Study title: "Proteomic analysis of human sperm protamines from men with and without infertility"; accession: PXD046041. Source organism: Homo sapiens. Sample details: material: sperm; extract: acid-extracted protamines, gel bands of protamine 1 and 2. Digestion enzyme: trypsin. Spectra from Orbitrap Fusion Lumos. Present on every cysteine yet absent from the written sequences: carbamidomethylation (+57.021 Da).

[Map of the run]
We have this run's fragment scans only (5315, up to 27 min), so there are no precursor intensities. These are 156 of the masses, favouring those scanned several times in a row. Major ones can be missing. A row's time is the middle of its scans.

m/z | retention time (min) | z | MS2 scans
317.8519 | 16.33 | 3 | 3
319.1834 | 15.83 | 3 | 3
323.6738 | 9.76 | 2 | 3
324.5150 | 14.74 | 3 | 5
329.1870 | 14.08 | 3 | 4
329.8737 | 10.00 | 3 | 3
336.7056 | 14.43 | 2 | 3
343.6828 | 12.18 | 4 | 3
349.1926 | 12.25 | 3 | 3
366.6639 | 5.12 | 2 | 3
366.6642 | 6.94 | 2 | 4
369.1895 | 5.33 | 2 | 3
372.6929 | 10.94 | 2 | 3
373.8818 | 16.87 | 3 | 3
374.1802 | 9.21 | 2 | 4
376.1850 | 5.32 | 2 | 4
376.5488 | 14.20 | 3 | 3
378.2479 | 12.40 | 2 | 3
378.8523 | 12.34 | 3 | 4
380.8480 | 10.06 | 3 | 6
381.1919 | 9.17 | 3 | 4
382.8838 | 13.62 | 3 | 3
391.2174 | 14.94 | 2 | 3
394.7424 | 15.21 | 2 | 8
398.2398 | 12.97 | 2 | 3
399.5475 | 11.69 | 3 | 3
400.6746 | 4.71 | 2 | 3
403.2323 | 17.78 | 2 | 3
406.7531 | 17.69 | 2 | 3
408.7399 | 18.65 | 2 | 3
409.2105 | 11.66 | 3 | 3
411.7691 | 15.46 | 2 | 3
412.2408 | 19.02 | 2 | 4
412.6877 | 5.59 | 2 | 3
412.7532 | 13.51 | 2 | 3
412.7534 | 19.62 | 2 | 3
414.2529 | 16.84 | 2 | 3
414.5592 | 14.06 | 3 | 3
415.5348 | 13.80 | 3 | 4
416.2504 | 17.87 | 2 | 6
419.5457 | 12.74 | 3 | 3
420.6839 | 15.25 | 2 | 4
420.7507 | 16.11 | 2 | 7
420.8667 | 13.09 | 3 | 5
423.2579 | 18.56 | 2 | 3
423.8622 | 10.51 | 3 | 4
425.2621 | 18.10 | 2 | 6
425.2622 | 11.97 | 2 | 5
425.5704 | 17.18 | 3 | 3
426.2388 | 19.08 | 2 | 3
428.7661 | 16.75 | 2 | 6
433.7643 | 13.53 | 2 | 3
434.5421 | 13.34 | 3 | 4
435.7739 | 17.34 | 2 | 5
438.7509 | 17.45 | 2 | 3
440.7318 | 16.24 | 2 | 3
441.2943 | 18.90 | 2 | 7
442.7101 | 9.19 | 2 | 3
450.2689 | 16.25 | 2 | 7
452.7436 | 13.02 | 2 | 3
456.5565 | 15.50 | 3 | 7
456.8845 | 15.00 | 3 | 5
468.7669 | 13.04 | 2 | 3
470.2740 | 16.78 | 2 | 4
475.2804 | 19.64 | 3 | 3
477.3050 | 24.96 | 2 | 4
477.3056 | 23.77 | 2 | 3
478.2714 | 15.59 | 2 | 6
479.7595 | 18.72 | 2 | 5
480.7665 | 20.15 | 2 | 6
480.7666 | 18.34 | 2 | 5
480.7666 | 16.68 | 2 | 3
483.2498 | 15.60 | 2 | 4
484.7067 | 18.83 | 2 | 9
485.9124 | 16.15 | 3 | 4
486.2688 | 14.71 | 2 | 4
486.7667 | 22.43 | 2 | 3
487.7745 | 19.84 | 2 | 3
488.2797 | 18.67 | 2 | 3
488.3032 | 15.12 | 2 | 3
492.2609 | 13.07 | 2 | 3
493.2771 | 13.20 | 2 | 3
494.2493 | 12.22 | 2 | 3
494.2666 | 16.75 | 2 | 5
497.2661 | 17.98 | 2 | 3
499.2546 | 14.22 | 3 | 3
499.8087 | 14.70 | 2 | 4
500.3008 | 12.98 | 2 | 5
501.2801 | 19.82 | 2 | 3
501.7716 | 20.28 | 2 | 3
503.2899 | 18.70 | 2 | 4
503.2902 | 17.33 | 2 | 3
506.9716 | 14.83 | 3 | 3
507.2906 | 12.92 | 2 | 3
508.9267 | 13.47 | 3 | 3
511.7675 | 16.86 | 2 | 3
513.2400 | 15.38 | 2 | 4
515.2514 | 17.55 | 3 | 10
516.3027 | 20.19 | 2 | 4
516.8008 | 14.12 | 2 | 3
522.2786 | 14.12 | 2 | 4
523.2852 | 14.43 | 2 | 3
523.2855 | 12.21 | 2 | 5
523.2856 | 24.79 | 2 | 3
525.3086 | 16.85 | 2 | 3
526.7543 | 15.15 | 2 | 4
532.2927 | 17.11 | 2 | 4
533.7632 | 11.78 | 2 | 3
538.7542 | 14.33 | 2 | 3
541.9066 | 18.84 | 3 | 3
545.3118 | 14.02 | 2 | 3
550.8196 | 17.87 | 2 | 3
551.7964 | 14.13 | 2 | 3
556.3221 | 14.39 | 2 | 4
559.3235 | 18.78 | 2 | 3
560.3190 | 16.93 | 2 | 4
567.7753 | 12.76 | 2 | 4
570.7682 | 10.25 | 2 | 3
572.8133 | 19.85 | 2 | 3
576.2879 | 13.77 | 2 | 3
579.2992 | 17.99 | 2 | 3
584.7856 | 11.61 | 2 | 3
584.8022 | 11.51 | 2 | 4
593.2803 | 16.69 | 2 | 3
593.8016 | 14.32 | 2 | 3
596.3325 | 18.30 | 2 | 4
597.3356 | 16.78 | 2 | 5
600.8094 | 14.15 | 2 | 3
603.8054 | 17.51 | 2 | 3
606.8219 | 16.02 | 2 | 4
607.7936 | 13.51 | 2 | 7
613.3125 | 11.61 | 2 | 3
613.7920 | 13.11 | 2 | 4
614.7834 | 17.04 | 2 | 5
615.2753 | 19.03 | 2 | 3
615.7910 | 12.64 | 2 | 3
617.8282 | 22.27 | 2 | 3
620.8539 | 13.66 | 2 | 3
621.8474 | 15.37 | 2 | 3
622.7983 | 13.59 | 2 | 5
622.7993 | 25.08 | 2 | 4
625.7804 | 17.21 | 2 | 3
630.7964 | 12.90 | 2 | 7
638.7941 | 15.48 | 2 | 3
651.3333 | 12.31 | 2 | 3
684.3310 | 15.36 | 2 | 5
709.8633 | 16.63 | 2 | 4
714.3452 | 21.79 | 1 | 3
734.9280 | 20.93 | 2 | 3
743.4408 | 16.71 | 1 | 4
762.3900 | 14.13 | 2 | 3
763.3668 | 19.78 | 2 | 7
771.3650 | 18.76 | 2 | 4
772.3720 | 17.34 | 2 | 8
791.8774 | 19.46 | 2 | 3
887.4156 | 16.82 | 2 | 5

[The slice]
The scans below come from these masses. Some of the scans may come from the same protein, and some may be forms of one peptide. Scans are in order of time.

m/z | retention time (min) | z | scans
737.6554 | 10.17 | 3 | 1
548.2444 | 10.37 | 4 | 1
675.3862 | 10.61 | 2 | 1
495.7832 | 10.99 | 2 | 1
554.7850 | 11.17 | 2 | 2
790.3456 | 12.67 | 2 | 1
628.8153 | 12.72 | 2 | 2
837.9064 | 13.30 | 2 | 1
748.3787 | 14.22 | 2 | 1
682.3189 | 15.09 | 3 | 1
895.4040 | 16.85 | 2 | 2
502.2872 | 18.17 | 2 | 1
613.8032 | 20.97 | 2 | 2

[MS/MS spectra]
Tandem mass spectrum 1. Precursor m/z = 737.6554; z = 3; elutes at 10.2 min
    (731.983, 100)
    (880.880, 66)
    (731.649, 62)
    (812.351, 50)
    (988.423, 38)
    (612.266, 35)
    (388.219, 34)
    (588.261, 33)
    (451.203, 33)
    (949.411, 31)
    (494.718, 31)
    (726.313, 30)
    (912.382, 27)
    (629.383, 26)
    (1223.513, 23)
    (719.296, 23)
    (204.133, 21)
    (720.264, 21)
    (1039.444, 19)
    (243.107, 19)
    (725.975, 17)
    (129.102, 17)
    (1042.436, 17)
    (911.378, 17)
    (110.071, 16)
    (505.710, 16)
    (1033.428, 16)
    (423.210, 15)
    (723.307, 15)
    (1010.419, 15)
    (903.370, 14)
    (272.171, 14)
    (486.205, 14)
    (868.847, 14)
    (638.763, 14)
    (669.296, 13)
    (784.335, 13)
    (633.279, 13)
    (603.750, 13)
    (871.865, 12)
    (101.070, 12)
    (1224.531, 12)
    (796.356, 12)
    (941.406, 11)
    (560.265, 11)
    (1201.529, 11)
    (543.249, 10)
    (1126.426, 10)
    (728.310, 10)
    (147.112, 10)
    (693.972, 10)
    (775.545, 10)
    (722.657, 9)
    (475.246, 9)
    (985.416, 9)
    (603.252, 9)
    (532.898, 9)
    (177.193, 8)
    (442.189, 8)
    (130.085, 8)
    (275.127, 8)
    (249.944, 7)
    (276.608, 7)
Plausible peptides: {"GGQAHHGTQNPSQDQGNSPSGK and a sodium ion in place of a proton (+21.982 Da), position not fixed by the fragments": 0.90}
Source protein: Semenogelin-2 (SEMG2, Q02383)
Annotation: {"101.07": "immonium Q", "110.07": "immonium H", "129.10": "y1-H2O", "130.09": "y1-NH3", "147.11": "y1", "204.13": "y2", "243.11": "b3", "388.22": "y4", "423.21": "a5", "451.20": "b5", "475.25": "y5", "486.21": "b10-NH3(2+)", "494.72": "b10(2+)", "543.25": "b11(2+)", "560.27": "a6", "588.26": "b6", "603.25": "y12-H2O(2+)", "603.75": "y12-NH3(2+)", "612.27": "y12(2+)", "669.30": "y13(2+)", "719.30": "b14(2+)", "728.31": "b8-H2O", "731.65": "parent-H2O(3+)", "731.98": "parent-NH3(3+)", "812.35": "y16(2+)", "868.85": "b17(2+)", "871.87": "y17-H2O(2+)", "880.88": "y17(2+)", "903.37": "b18-H2O(2+)", "911.38": "y9", "912.38": "b18(2+)", "949.41": "y18(2+)", "988.42": "b10", "1039.44": "y10", "1223.51": "y12"}

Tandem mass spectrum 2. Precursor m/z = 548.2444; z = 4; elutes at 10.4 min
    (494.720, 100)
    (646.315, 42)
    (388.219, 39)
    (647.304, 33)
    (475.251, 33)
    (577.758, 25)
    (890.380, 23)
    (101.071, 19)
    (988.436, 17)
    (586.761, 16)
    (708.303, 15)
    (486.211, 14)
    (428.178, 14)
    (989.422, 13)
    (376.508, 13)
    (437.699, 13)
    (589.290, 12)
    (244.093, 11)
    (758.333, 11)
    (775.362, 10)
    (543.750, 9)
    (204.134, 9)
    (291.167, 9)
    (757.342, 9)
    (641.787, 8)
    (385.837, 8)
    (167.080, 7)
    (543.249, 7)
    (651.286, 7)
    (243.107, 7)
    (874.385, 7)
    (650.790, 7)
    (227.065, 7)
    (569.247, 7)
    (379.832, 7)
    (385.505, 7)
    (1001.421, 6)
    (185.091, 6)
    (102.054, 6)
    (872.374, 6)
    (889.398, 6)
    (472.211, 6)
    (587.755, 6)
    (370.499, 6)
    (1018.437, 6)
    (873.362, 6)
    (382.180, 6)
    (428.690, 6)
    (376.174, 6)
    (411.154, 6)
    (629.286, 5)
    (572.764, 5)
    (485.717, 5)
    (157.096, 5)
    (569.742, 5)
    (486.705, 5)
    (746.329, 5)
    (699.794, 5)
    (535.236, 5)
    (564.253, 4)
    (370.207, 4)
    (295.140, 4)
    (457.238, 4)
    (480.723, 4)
Against scan 1, this peptide measures about 21.00 Da lighter. The peaks in common include scan 1's b3, b10, b10(2+), b11(2+), y2, y4 and y5. Shifted by that mass: that scan's y9 to 890.38, y10 to 1018.44.
Plausible peptides: {"GGQAHHGTQNPSQDQ(+0.98)GNSPSGK": 0.50, "GGQAHHGTQNPSQDQGN(+0.98)SPSGK": 0.45}
Positional isomers that this scan does not fully resolve.
Source protein: Semenogelin-2 (SEMG2, Q02383)
Annotation (best match): {"101.07": "immonium Q", "157.10": "int(PS-CO)", "167.08": "int(PS-H2O)", "185.09": "int(PS)", "204.13": "y2", "243.11": "b3", "244.09": "int(QD)", "291.17": "y3", "370.21": "y4-H2O", "388.22": "y4", "428.18": "int(PSQD)", "428.69": "b9-H2O(2+)", "437.70": "b9(2+)", "457.24": "y5-H2O", "475.25": "y5", "485.72": "b10-H2O(2+)", "486.21": "b10-NH3(2+)", "494.72": "b10(2+)", "543.25": "b11(2+)", "543.75": "parent-H2O(4+)", "577.76": "b12-H2O(2+)", "586.76": "b12(2+)", "589.29": "y6", "629.29": "y7-NH3", "641.79": "b13-H2O(2+)", "646.32": "y7", "650.79": "b13(2+)", "651.29": "b13(2+) M+1", "699.79": "b14-NH3(2+)", "708.30": "b14(2+)", "746.33": "b8", "757.34": "y8-H2O", "758.33": "y8-NH3", "775.36": "y8", "872.37": "y9-H2O", "873.36": "y9-NH3", "874.39": "b9", "890.38": "y9", "988.44": "b10", "1001.42": "y10-NH3", "1018.44": "y10"}

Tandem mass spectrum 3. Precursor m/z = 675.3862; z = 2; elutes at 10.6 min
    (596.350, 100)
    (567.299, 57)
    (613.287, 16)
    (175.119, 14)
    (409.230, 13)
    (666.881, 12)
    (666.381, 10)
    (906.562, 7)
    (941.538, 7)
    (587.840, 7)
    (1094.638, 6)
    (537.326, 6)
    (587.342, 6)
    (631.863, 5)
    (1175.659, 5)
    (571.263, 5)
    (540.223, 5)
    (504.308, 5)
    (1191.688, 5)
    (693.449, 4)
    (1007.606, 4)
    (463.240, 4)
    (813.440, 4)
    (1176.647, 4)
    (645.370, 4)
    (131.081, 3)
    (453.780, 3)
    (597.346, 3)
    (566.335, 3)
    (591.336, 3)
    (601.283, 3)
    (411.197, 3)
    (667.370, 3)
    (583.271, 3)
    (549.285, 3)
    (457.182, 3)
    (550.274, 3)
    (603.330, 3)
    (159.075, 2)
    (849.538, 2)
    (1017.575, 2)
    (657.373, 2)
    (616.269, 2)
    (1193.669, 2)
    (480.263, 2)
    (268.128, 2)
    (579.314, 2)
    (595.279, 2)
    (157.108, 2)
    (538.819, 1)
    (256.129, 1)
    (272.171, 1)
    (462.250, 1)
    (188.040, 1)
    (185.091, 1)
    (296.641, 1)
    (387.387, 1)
Plausible peptides: {"SAPSTGGVK(+28.03)KPHR": 0.90}
Source protein: Histone H3.3 (H3-3A, P84243)
Annotation: {"131.08": "a2", "157.11": "y1-H2O", "159.08": "b2", "175.12": "y1", "185.09": "int(PS)", "256.13": "b3", "409.23": "y3", "453.78": "y8(2+)", "504.31": "y9(2+)", "537.33": "y4", "538.82": "y10-H2O(2+)", "579.31": "b12-H2O(2+)", "587.34": "y11-H2O(2+)", "587.84": "y11-NH3(2+)", "596.35": "y11(2+)", "631.86": "y12(2+)", "666.38": "parent-H2O(2+)", "666.88": "parent-H2O(2+) M+1", "693.45": "y5", "813.44": "b9", "849.54": "y7", "906.56": "y8", "941.54": "b10", "1007.61": "y9", "1094.64": "y10", "1175.66": "b12", "1191.69": "y11"}

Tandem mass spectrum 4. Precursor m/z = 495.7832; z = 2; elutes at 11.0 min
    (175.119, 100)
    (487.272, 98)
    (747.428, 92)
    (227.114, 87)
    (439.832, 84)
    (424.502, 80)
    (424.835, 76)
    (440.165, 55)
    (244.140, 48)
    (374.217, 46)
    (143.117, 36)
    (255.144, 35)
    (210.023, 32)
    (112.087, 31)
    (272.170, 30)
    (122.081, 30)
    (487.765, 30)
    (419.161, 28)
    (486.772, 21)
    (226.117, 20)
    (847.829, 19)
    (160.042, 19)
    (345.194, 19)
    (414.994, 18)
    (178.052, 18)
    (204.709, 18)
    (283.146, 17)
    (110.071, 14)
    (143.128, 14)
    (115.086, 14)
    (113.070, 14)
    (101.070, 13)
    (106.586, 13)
Plausible peptides: none found

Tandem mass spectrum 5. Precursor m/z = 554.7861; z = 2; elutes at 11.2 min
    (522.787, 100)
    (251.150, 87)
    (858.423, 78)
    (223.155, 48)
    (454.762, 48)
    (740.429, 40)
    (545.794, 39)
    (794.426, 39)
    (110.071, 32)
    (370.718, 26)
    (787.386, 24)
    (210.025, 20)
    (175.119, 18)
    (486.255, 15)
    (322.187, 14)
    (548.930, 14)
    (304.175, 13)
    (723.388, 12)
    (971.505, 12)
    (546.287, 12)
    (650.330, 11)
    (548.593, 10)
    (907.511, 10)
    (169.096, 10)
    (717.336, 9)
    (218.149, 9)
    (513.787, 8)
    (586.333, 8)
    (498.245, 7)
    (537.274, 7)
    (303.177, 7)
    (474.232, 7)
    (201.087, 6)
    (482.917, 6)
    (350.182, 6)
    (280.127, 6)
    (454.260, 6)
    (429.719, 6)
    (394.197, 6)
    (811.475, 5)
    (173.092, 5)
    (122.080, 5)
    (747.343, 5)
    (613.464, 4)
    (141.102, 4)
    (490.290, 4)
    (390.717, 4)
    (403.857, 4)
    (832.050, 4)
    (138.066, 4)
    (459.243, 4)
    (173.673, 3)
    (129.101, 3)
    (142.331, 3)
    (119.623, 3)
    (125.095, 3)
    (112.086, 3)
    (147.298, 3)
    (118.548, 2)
Plausible peptides: {"HLAHSM(+15.99)LQR": 0.99}
Source protein: Uncharacterized protein C10orf62 (C10orf62, Q5T681)
Annotation: {"110.07": "immonium H", "112.09": "immonium R-NH3", "175.12": "y1", "223.16": "a2", "251.15": "b2", "303.18": "y2", "304.18": "b3-H2O", "322.19": "b3", "394.20": "y6(2+)", "429.72": "y7(2+)", "454.26": "y8-CH4SO(2+)", "459.24": "b4", "486.26": "y8(2+)", "522.79": "parent-CH4SO(2+)", "586.33": "y5-CH4SO", "650.33": "y5", "723.39": "y6-CH4SO", "787.39": "y6", "794.43": "y7-CH4SO", "858.42": "y7", "907.51": "y8-CH4SO", "971.51": "y8"}

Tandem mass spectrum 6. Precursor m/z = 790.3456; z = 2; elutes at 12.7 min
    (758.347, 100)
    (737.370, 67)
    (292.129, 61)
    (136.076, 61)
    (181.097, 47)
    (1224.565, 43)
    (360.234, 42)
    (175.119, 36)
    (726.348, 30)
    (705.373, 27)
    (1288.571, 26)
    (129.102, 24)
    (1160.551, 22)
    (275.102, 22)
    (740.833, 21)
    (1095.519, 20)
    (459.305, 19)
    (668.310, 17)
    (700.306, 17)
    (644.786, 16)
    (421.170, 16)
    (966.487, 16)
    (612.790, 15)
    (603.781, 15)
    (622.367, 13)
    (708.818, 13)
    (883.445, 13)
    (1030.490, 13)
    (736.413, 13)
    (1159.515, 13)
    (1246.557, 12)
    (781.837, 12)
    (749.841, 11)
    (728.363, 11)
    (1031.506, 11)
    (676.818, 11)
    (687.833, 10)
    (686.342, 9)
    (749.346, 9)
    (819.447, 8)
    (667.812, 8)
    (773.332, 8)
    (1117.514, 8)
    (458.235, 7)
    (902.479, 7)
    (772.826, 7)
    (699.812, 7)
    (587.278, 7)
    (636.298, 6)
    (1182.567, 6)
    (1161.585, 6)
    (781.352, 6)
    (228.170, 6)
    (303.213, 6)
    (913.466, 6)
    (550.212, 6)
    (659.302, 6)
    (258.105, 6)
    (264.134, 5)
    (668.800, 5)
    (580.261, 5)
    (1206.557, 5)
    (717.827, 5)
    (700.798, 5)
Plausible peptides: {"YQEEM(+15.99)M(+15.99)NYVGKR": 0.99}
Source protein: High mobility group protein B4 (HMGB4, Q8WW32)
Annotation: {"136.08": "immonium Y", "175.12": "y1", "264.13": "a2", "275.10": "b2-NH3", "292.13": "b2", "303.21": "y2", "360.23": "y3", "421.17": "b3", "459.31": "y4", "550.21": "b4", "580.26": "y9(2+)", "612.79": "y10-CH4SO(2+)", "622.37": "y5", "644.79": "y10(2+)", "676.82": "y11-CH4SO(2+)", "699.81": "y11-H2O(2+)", "700.31": "y11-NH3(2+)", "708.82": "y11(2+)", "736.41": "y6", "758.35": "parent-CH4SO(2+)", "781.35": "parent-H2O(2+)", "781.84": "parent-NH3(2+)", "819.45": "y7-CH4SO", "883.45": "y7", "966.49": "y8-CH4SO", "1030.49": "y8", "1095.52": "y9-CH4SO", "1159.52": "y9", "1224.57": "y10-CH4SO", "1288.57": "y10"}

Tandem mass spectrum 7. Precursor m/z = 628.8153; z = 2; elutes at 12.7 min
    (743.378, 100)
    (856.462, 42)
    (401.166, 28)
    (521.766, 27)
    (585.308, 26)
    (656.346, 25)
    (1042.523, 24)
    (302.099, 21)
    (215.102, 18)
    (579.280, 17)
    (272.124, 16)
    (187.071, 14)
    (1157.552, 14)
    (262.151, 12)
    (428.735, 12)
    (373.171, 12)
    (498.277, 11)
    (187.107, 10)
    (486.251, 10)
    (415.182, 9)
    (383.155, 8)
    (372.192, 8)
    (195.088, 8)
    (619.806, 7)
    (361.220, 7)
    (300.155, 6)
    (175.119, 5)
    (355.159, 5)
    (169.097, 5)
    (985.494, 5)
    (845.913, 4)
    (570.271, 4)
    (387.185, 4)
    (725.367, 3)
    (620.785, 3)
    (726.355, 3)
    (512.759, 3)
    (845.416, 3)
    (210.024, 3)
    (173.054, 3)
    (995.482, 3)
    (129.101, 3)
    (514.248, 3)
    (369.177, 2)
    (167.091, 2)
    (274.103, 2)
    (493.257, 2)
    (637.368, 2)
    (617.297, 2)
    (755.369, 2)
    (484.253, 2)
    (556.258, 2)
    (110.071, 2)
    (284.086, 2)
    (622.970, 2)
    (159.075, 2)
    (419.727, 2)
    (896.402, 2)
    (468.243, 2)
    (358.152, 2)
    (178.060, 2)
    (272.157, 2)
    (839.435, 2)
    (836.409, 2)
Plausible peptides: {"VDGEISASHVSR": 0.99}
Source protein: Ropporin-1A (ROPN1, Q9HAT0)
Annotation: {"110.07": "immonium H", "159.08": "int(SA)", "173.05": "int(DG)", "175.12": "y1", "187.07": "int(GE)", "187.11": "a2", "215.10": "b2", "262.15": "y2", "272.12": "b3", "284.09": "int(DGE-H2O)", "300.16": "int(GEI)", "302.10": "int(DGE)", "361.22": "y3", "372.19": "y7(2+)", "373.17": "a4", "383.16": "b4-H2O", "387.19": "int(GEIS)", "401.17": "b4", "415.18": "int(DGEI)", "419.73": "y8-H2O(2+)", "428.74": "y8(2+)", "484.25": "y9-H2O(2+)", "493.26": "y9(2+)", "498.28": "y4", "512.76": "y10-H2O(2+)", "514.25": "b5", "521.77": "y10(2+)", "570.27": "y11-H2O(2+)", "579.28": "y11(2+)", "585.31": "y5", "619.81": "parent-H2O(2+)", "656.35": "y6", "725.37": "y7-H2O", "726.36": "y7-NH3", "743.38": "y7", "839.44": "y8-NH3", "856.46": "y8", "896.40": "b9", "995.48": "b10", "1042.52": "y10", "1157.55": "y11"}

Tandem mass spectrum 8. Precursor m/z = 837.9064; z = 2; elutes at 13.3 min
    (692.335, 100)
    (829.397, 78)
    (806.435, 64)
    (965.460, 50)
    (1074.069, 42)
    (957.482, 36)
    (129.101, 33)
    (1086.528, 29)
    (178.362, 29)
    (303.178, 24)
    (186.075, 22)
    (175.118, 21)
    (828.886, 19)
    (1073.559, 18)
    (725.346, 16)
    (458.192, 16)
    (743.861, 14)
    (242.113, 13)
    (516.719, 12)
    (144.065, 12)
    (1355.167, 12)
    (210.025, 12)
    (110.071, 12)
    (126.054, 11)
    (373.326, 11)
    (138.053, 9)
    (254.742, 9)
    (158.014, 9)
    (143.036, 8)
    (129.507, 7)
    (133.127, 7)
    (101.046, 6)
Plausible peptides: {"STATDLEKHPYEQR": 0.99}
Source protein: High mobility group protein B4 (HMGB4, Q8WW32)
Annotation: {"110.07": "immonium H", "175.12": "y1", "242.11": "b3-H2O", "303.18": "y2", "458.19": "b5-H2O", "692.34": "y5", "743.86": "y12(2+)", "828.89": "parent-H2O(2+)", "829.40": "y6", "957.48": "y7", "965.46": "b9-H2O", "1086.53": "y8"}

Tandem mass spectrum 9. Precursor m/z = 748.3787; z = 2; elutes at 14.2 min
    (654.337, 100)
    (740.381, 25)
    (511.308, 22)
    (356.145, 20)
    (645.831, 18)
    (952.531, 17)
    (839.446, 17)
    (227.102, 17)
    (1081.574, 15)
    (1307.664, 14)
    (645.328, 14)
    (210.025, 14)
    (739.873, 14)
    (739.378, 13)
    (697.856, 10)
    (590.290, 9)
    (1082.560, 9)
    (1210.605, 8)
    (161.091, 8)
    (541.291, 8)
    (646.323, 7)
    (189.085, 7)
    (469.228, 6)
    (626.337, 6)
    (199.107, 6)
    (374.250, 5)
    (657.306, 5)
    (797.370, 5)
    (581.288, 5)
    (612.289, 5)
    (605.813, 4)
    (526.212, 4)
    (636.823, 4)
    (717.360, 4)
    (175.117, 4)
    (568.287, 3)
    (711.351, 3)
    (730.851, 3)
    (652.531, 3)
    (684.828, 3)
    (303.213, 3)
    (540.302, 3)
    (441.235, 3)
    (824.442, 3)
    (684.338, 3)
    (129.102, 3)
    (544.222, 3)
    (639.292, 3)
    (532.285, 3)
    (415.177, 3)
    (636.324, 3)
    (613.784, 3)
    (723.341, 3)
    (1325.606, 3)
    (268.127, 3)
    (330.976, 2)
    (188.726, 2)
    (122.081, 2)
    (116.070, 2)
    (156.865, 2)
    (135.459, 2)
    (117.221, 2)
Plausible peptides: {"TSPEELVNDHARK": 0.99}
Source protein: Sperm protein associated with the nucleus on the X chromosome D (SPANXD, Q9BXN6)
Annotation: {"129.10": "y1-H2O", "161.09": "a2", "189.09": "b2", "199.11": "int(PE-CO)", "227.10": "int(PE)", "268.13": "b3-H2O", "303.21": "y2", "356.15": "int(PEE)", "374.25": "y3", "415.18": "b4", "469.23": "int(PEEL)", "511.31": "y4", "526.21": "b5-H2O", "532.29": "y9-H2O(2+)", "541.29": "y9(2+)", "544.22": "b5", "605.81": "y10(2+)", "626.34": "y5", "639.29": "b6-H2O", "645.33": "y11-H2O(2+)", "645.83": "y11-NH3(2+)", "654.34": "y11(2+)", "657.31": "b6", "697.86": "y12(2+)", "723.34": "y6-NH3", "739.38": "parent-H2O(2+)", "739.87": "parent-NH3(2+)", "740.38": "y6", "839.45": "y7", "952.53": "y8", "1081.57": "y9", "1210.61": "y10", "1307.66": "y11"}

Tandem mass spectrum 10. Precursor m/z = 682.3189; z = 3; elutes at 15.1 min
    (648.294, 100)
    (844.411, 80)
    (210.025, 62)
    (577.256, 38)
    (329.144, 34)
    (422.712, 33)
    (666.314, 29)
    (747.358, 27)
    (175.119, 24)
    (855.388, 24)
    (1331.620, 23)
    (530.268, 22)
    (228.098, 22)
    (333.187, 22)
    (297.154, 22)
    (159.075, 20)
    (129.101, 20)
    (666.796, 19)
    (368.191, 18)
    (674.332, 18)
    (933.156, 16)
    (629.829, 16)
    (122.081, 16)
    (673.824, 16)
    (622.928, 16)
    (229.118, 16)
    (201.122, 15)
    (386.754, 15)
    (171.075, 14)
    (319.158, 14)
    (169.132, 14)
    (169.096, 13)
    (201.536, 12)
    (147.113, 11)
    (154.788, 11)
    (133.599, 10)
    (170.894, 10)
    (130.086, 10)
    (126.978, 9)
Plausible peptides: {"SASTPAQAPTSDSPVAEDASR": 0.90}
Source protein: FAD-linked sulfhydryl oxidase ALR (GFER, P55789)
Annotation: {"159.08": "b2", "169.10": "int(PA)", "175.12": "y1", "228.10": "b3-H2O", "297.15": "int(PAQ)", "329.14": "b4-H2O", "333.19": "y3", "368.19": "int(PAQA)", "422.71": "y8(2+)", "577.26": "y5", "648.29": "y6", "666.31": "y13(2+)", "747.36": "y7", "844.41": "y8", "1331.62": "y13"}

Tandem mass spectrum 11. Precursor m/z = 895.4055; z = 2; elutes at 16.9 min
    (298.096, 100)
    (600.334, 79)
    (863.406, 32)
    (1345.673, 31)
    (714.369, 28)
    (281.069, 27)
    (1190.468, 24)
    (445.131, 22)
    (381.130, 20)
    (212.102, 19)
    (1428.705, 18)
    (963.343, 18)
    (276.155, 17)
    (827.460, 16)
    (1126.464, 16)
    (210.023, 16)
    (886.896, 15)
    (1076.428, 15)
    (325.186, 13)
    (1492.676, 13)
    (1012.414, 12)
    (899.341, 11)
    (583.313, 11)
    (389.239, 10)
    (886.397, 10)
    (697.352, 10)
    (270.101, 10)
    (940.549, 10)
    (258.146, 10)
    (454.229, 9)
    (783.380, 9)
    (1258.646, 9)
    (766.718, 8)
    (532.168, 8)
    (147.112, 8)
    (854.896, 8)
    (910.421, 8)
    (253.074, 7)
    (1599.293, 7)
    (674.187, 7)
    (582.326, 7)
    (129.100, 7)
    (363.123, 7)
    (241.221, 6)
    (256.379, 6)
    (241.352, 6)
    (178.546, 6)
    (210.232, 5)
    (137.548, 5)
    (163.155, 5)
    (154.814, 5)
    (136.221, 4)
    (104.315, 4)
Plausible peptides: {"CHM(+15.99)SCSALLNPNLEK": 0.99}
Source protein: Lysozyme-like protein 4 (LYZL4, Q96KX0)
Annotation: {"129.10": "y1-H2O", "147.11": "y1", "212.10": "int(NP)", "258.15": "y2-H2O", "270.10": "a2", "276.16": "y2", "298.10": "b2", "325.19": "int(LNP)", "381.13": "b3-CH4SO", "389.24": "y3", "445.13": "b3", "454.23": "int(PNLE)", "532.17": "b4", "582.33": "y5-H2O", "583.31": "y5-NH3", "600.33": "y5", "674.19": "b5-H2O", "697.35": "y6-NH3", "714.37": "y6", "827.46": "y7", "863.41": "parent-CH4SO(2+)", "886.40": "parent-H2O(2+)", "886.90": "parent-NH3(2+)", "899.34": "b8-CH4SO", "940.55": "y8", "963.34": "b8", "1076.43": "b9", "1190.47": "b10", "1258.65": "y11", "1345.67": "y12", "1428.71": "y13-CH4SO"}

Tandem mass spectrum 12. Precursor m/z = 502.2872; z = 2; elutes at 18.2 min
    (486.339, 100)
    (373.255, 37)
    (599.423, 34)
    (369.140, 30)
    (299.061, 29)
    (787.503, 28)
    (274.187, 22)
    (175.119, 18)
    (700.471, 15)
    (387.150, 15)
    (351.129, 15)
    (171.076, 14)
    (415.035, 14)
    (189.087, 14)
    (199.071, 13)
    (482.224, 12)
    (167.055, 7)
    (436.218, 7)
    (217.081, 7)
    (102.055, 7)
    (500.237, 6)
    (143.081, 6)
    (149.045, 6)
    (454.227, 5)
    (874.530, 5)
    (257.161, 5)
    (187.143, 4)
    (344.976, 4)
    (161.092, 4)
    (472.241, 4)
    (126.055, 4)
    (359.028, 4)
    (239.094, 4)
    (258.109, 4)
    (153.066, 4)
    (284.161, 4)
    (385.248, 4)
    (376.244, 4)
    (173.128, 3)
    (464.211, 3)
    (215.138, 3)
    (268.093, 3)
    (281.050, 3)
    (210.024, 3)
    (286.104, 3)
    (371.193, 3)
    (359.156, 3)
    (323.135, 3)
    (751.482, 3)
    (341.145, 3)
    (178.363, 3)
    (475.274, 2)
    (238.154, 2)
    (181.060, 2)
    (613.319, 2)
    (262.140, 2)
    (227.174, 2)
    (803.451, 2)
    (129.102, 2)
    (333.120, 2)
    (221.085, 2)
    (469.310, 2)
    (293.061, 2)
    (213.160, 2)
Plausible peptides: {"ESSTILVVR": 0.90}
Source protein: Sperm protein associated with the nucleus on the X chromosome B1 (SPANXB1, Q9NS25) (or a close relative)
Annotation: {"102.06": "a1", "175.12": "y1", "187.14": "int(TI-CO)", "189.09": "a2", "199.07": "b2-H2O", "213.16": "int(LV)", "215.14": "int(TI)", "217.08": "b2", "227.17": "int(IL)", "257.16": "y2-NH3", "274.19": "y2", "286.10": "b3-H2O", "373.26": "y3", "385.25": "y7-H2O(2+)", "387.15": "b4-H2O", "469.31": "y4-NH3", "486.34": "y4", "500.24": "b5-H2O", "599.42": "y5", "613.32": "b6-H2O", "700.47": "y6", "787.50": "y7", "874.53": "y8"}

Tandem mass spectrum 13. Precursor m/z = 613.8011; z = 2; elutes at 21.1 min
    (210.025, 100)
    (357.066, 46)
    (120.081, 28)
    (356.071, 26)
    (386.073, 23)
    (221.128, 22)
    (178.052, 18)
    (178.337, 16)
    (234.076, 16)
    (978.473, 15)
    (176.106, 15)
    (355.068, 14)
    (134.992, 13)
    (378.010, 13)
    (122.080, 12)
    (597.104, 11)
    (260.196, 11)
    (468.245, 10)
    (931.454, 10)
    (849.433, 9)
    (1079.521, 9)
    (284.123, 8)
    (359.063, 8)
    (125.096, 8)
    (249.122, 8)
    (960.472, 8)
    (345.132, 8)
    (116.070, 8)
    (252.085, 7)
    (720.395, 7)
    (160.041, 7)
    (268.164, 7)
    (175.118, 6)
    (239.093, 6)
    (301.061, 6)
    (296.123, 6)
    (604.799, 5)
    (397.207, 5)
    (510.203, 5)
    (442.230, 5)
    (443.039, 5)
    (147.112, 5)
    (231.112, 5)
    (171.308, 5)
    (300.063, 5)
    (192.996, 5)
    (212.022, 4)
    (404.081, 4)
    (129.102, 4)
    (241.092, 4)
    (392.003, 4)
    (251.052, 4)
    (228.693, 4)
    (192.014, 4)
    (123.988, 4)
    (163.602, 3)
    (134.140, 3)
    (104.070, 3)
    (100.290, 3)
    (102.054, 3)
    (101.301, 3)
Plausible peptides: {"FTEEIEW(+31.99)LK": 0.70}
Source protein: Ropporin-1A (ROPN1, Q9HAT0) (or a close relative), if the peptide is right
Annotation: {"102.05": "immonium E", "120.08": "immonium F", "129.10": "y1-H2O", "147.11": "y1", "221.13": "a2", "231.11": "b2-H2O", "249.12": "b2", "260.20": "y2", "604.80": "parent-H2O(2+)", "720.40": "y5", "849.43": "y6", "960.47": "y7-H2O", "978.47": "y7", "1079.52": "y8"}

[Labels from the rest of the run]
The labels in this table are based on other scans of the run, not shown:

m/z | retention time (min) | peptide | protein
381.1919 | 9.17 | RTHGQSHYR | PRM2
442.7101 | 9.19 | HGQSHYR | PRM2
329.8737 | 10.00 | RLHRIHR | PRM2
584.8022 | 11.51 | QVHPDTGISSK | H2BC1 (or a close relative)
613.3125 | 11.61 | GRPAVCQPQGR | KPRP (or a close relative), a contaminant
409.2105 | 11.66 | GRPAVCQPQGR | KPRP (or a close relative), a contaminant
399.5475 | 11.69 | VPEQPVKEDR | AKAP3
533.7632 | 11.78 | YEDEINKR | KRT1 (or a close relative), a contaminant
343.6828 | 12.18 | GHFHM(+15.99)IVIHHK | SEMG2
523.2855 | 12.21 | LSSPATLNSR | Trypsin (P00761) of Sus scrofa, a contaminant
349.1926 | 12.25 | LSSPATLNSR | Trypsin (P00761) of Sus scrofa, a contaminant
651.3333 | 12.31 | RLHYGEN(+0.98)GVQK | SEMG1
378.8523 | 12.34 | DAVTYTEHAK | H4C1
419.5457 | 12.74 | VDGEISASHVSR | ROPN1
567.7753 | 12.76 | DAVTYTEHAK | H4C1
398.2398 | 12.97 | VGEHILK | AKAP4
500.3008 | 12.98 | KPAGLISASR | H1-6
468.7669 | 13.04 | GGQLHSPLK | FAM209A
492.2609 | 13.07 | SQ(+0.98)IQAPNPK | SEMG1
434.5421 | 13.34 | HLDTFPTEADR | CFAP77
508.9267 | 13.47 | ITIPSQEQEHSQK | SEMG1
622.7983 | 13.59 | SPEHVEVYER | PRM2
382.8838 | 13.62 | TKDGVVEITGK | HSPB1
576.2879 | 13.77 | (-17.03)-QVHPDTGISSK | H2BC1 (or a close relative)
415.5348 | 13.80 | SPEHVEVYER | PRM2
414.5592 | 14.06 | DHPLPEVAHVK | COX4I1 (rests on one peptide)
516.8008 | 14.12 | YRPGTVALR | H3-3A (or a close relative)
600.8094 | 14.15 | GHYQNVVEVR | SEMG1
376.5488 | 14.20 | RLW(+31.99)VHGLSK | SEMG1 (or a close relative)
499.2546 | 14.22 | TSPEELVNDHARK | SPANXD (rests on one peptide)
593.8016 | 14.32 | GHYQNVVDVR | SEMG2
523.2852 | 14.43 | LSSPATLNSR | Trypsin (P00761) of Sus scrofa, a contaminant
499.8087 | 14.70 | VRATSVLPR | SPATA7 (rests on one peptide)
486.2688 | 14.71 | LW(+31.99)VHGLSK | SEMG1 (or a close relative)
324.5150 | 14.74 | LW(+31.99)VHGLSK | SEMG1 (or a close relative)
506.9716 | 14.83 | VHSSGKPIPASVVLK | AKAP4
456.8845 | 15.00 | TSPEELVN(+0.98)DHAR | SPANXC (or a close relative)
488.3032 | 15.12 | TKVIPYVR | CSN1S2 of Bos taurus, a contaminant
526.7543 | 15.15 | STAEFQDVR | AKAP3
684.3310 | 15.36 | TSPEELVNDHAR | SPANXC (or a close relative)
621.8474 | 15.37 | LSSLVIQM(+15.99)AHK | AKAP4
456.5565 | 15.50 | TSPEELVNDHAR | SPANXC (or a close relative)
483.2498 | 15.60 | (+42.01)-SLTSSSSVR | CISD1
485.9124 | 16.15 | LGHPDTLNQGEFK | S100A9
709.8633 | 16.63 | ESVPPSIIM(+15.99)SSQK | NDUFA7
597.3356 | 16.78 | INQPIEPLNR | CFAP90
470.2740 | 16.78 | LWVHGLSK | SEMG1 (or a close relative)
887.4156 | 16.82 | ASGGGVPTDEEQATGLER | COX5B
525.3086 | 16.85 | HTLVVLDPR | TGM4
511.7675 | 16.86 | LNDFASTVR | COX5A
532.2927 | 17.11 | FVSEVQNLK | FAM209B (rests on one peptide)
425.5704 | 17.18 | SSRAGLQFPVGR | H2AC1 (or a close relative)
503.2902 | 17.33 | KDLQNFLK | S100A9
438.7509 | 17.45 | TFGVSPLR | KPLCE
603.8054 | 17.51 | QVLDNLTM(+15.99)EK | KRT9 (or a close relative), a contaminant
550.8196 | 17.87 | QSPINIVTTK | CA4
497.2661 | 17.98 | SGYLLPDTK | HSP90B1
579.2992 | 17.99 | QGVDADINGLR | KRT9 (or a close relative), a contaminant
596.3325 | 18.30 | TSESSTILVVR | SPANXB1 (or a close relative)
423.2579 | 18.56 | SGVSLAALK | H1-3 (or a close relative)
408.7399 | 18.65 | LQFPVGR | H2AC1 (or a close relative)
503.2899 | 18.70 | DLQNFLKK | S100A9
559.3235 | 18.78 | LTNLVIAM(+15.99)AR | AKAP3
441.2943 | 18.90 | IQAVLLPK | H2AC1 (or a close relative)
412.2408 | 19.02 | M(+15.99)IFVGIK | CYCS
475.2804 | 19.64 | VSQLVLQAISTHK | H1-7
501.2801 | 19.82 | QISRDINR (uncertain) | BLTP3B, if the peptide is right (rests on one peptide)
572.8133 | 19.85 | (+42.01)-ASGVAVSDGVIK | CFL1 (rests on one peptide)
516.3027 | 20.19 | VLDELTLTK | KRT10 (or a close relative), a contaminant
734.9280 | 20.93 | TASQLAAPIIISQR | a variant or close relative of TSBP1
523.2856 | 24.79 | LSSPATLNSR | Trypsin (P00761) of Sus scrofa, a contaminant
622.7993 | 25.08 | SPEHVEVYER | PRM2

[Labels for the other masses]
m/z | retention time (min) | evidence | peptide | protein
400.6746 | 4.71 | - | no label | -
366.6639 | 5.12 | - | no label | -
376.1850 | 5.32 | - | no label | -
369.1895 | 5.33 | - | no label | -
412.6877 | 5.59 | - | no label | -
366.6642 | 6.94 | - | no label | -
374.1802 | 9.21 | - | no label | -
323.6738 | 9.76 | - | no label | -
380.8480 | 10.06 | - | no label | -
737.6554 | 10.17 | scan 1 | GGQAHHGTQNPSQDQGNSPSGK and a sodium ion in place of a proton (+21.982 Da), position not fixed by the fragments | SEMG2
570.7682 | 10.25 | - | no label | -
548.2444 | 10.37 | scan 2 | GGQAHHGTQNPSQDQ(+0.98)GNSPSGK (site uncertain) | SEMG2
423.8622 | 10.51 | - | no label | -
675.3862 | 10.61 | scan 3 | SAPSTGGVK(+28.03)KPHR | H3-3A
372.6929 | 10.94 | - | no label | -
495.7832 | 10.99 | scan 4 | no label | -
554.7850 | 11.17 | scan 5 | HLAHSM(+15.99)LQR | C10orf62
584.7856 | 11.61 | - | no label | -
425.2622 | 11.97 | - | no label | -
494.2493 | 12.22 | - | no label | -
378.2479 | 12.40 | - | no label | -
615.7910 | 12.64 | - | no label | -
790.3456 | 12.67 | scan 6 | YQEEM(+15.99)M(+15.99)NYVGKR | HMGB4
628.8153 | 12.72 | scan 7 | VDGEISASHVSR | ROPN1
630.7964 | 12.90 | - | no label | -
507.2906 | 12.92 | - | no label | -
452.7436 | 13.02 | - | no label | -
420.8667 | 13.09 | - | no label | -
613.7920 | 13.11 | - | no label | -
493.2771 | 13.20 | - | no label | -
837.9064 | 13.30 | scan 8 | STATDLEKHPYEQR | HMGB4
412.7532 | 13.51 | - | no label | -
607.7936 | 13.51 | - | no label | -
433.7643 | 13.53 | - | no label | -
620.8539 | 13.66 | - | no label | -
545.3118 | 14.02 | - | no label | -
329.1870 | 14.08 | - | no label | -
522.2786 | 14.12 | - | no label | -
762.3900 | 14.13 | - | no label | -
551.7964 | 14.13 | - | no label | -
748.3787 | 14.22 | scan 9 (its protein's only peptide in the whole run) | TSPEELVNDHARK | SPANXD (rests on one peptide)
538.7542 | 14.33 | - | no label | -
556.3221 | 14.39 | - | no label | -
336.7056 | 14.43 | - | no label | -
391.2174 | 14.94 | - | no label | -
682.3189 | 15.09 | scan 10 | SASTPAQAPTSDSPVAEDASR | GFER
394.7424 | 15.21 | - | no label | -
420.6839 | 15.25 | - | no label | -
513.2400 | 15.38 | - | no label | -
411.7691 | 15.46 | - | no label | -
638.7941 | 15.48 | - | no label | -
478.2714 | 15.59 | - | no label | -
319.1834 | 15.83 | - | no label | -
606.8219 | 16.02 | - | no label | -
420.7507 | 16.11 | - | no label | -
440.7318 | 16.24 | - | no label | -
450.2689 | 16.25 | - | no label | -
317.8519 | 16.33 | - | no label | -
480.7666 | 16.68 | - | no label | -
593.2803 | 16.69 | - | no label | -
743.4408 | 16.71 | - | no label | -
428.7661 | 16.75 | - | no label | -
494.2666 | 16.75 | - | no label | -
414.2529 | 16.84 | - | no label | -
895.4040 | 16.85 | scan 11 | CHM(+15.99)SCSALLNPNLEK | LYZL4
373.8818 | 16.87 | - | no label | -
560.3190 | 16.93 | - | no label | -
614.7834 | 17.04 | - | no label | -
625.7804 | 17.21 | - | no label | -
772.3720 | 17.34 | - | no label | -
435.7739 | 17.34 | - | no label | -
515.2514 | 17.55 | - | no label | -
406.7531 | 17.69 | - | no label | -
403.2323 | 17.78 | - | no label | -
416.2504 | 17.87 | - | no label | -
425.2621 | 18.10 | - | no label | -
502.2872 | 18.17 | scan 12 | ESSTILVVR | SPANXB1 (or a close relative)
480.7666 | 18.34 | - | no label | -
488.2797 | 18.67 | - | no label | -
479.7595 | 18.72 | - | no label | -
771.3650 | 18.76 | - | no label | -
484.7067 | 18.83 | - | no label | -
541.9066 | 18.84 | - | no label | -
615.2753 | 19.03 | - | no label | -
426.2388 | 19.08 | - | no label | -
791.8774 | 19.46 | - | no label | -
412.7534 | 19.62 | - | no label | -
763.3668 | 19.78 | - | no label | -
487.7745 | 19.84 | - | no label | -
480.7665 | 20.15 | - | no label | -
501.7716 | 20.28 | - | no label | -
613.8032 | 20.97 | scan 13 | FTEEIEW(+31.99)LK (uncertain) | ROPN1 (or a close relative), if the peptide is right
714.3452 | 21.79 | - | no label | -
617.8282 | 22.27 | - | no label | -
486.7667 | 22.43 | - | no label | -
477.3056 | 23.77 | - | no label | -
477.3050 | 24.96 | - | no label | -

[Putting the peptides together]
- Scans 6 and 8: 2 peptides of High mobility group protein B4 (HMGB4, Q8WW32). These scans cover residues 71-82 and 132-145 of its 186 residues.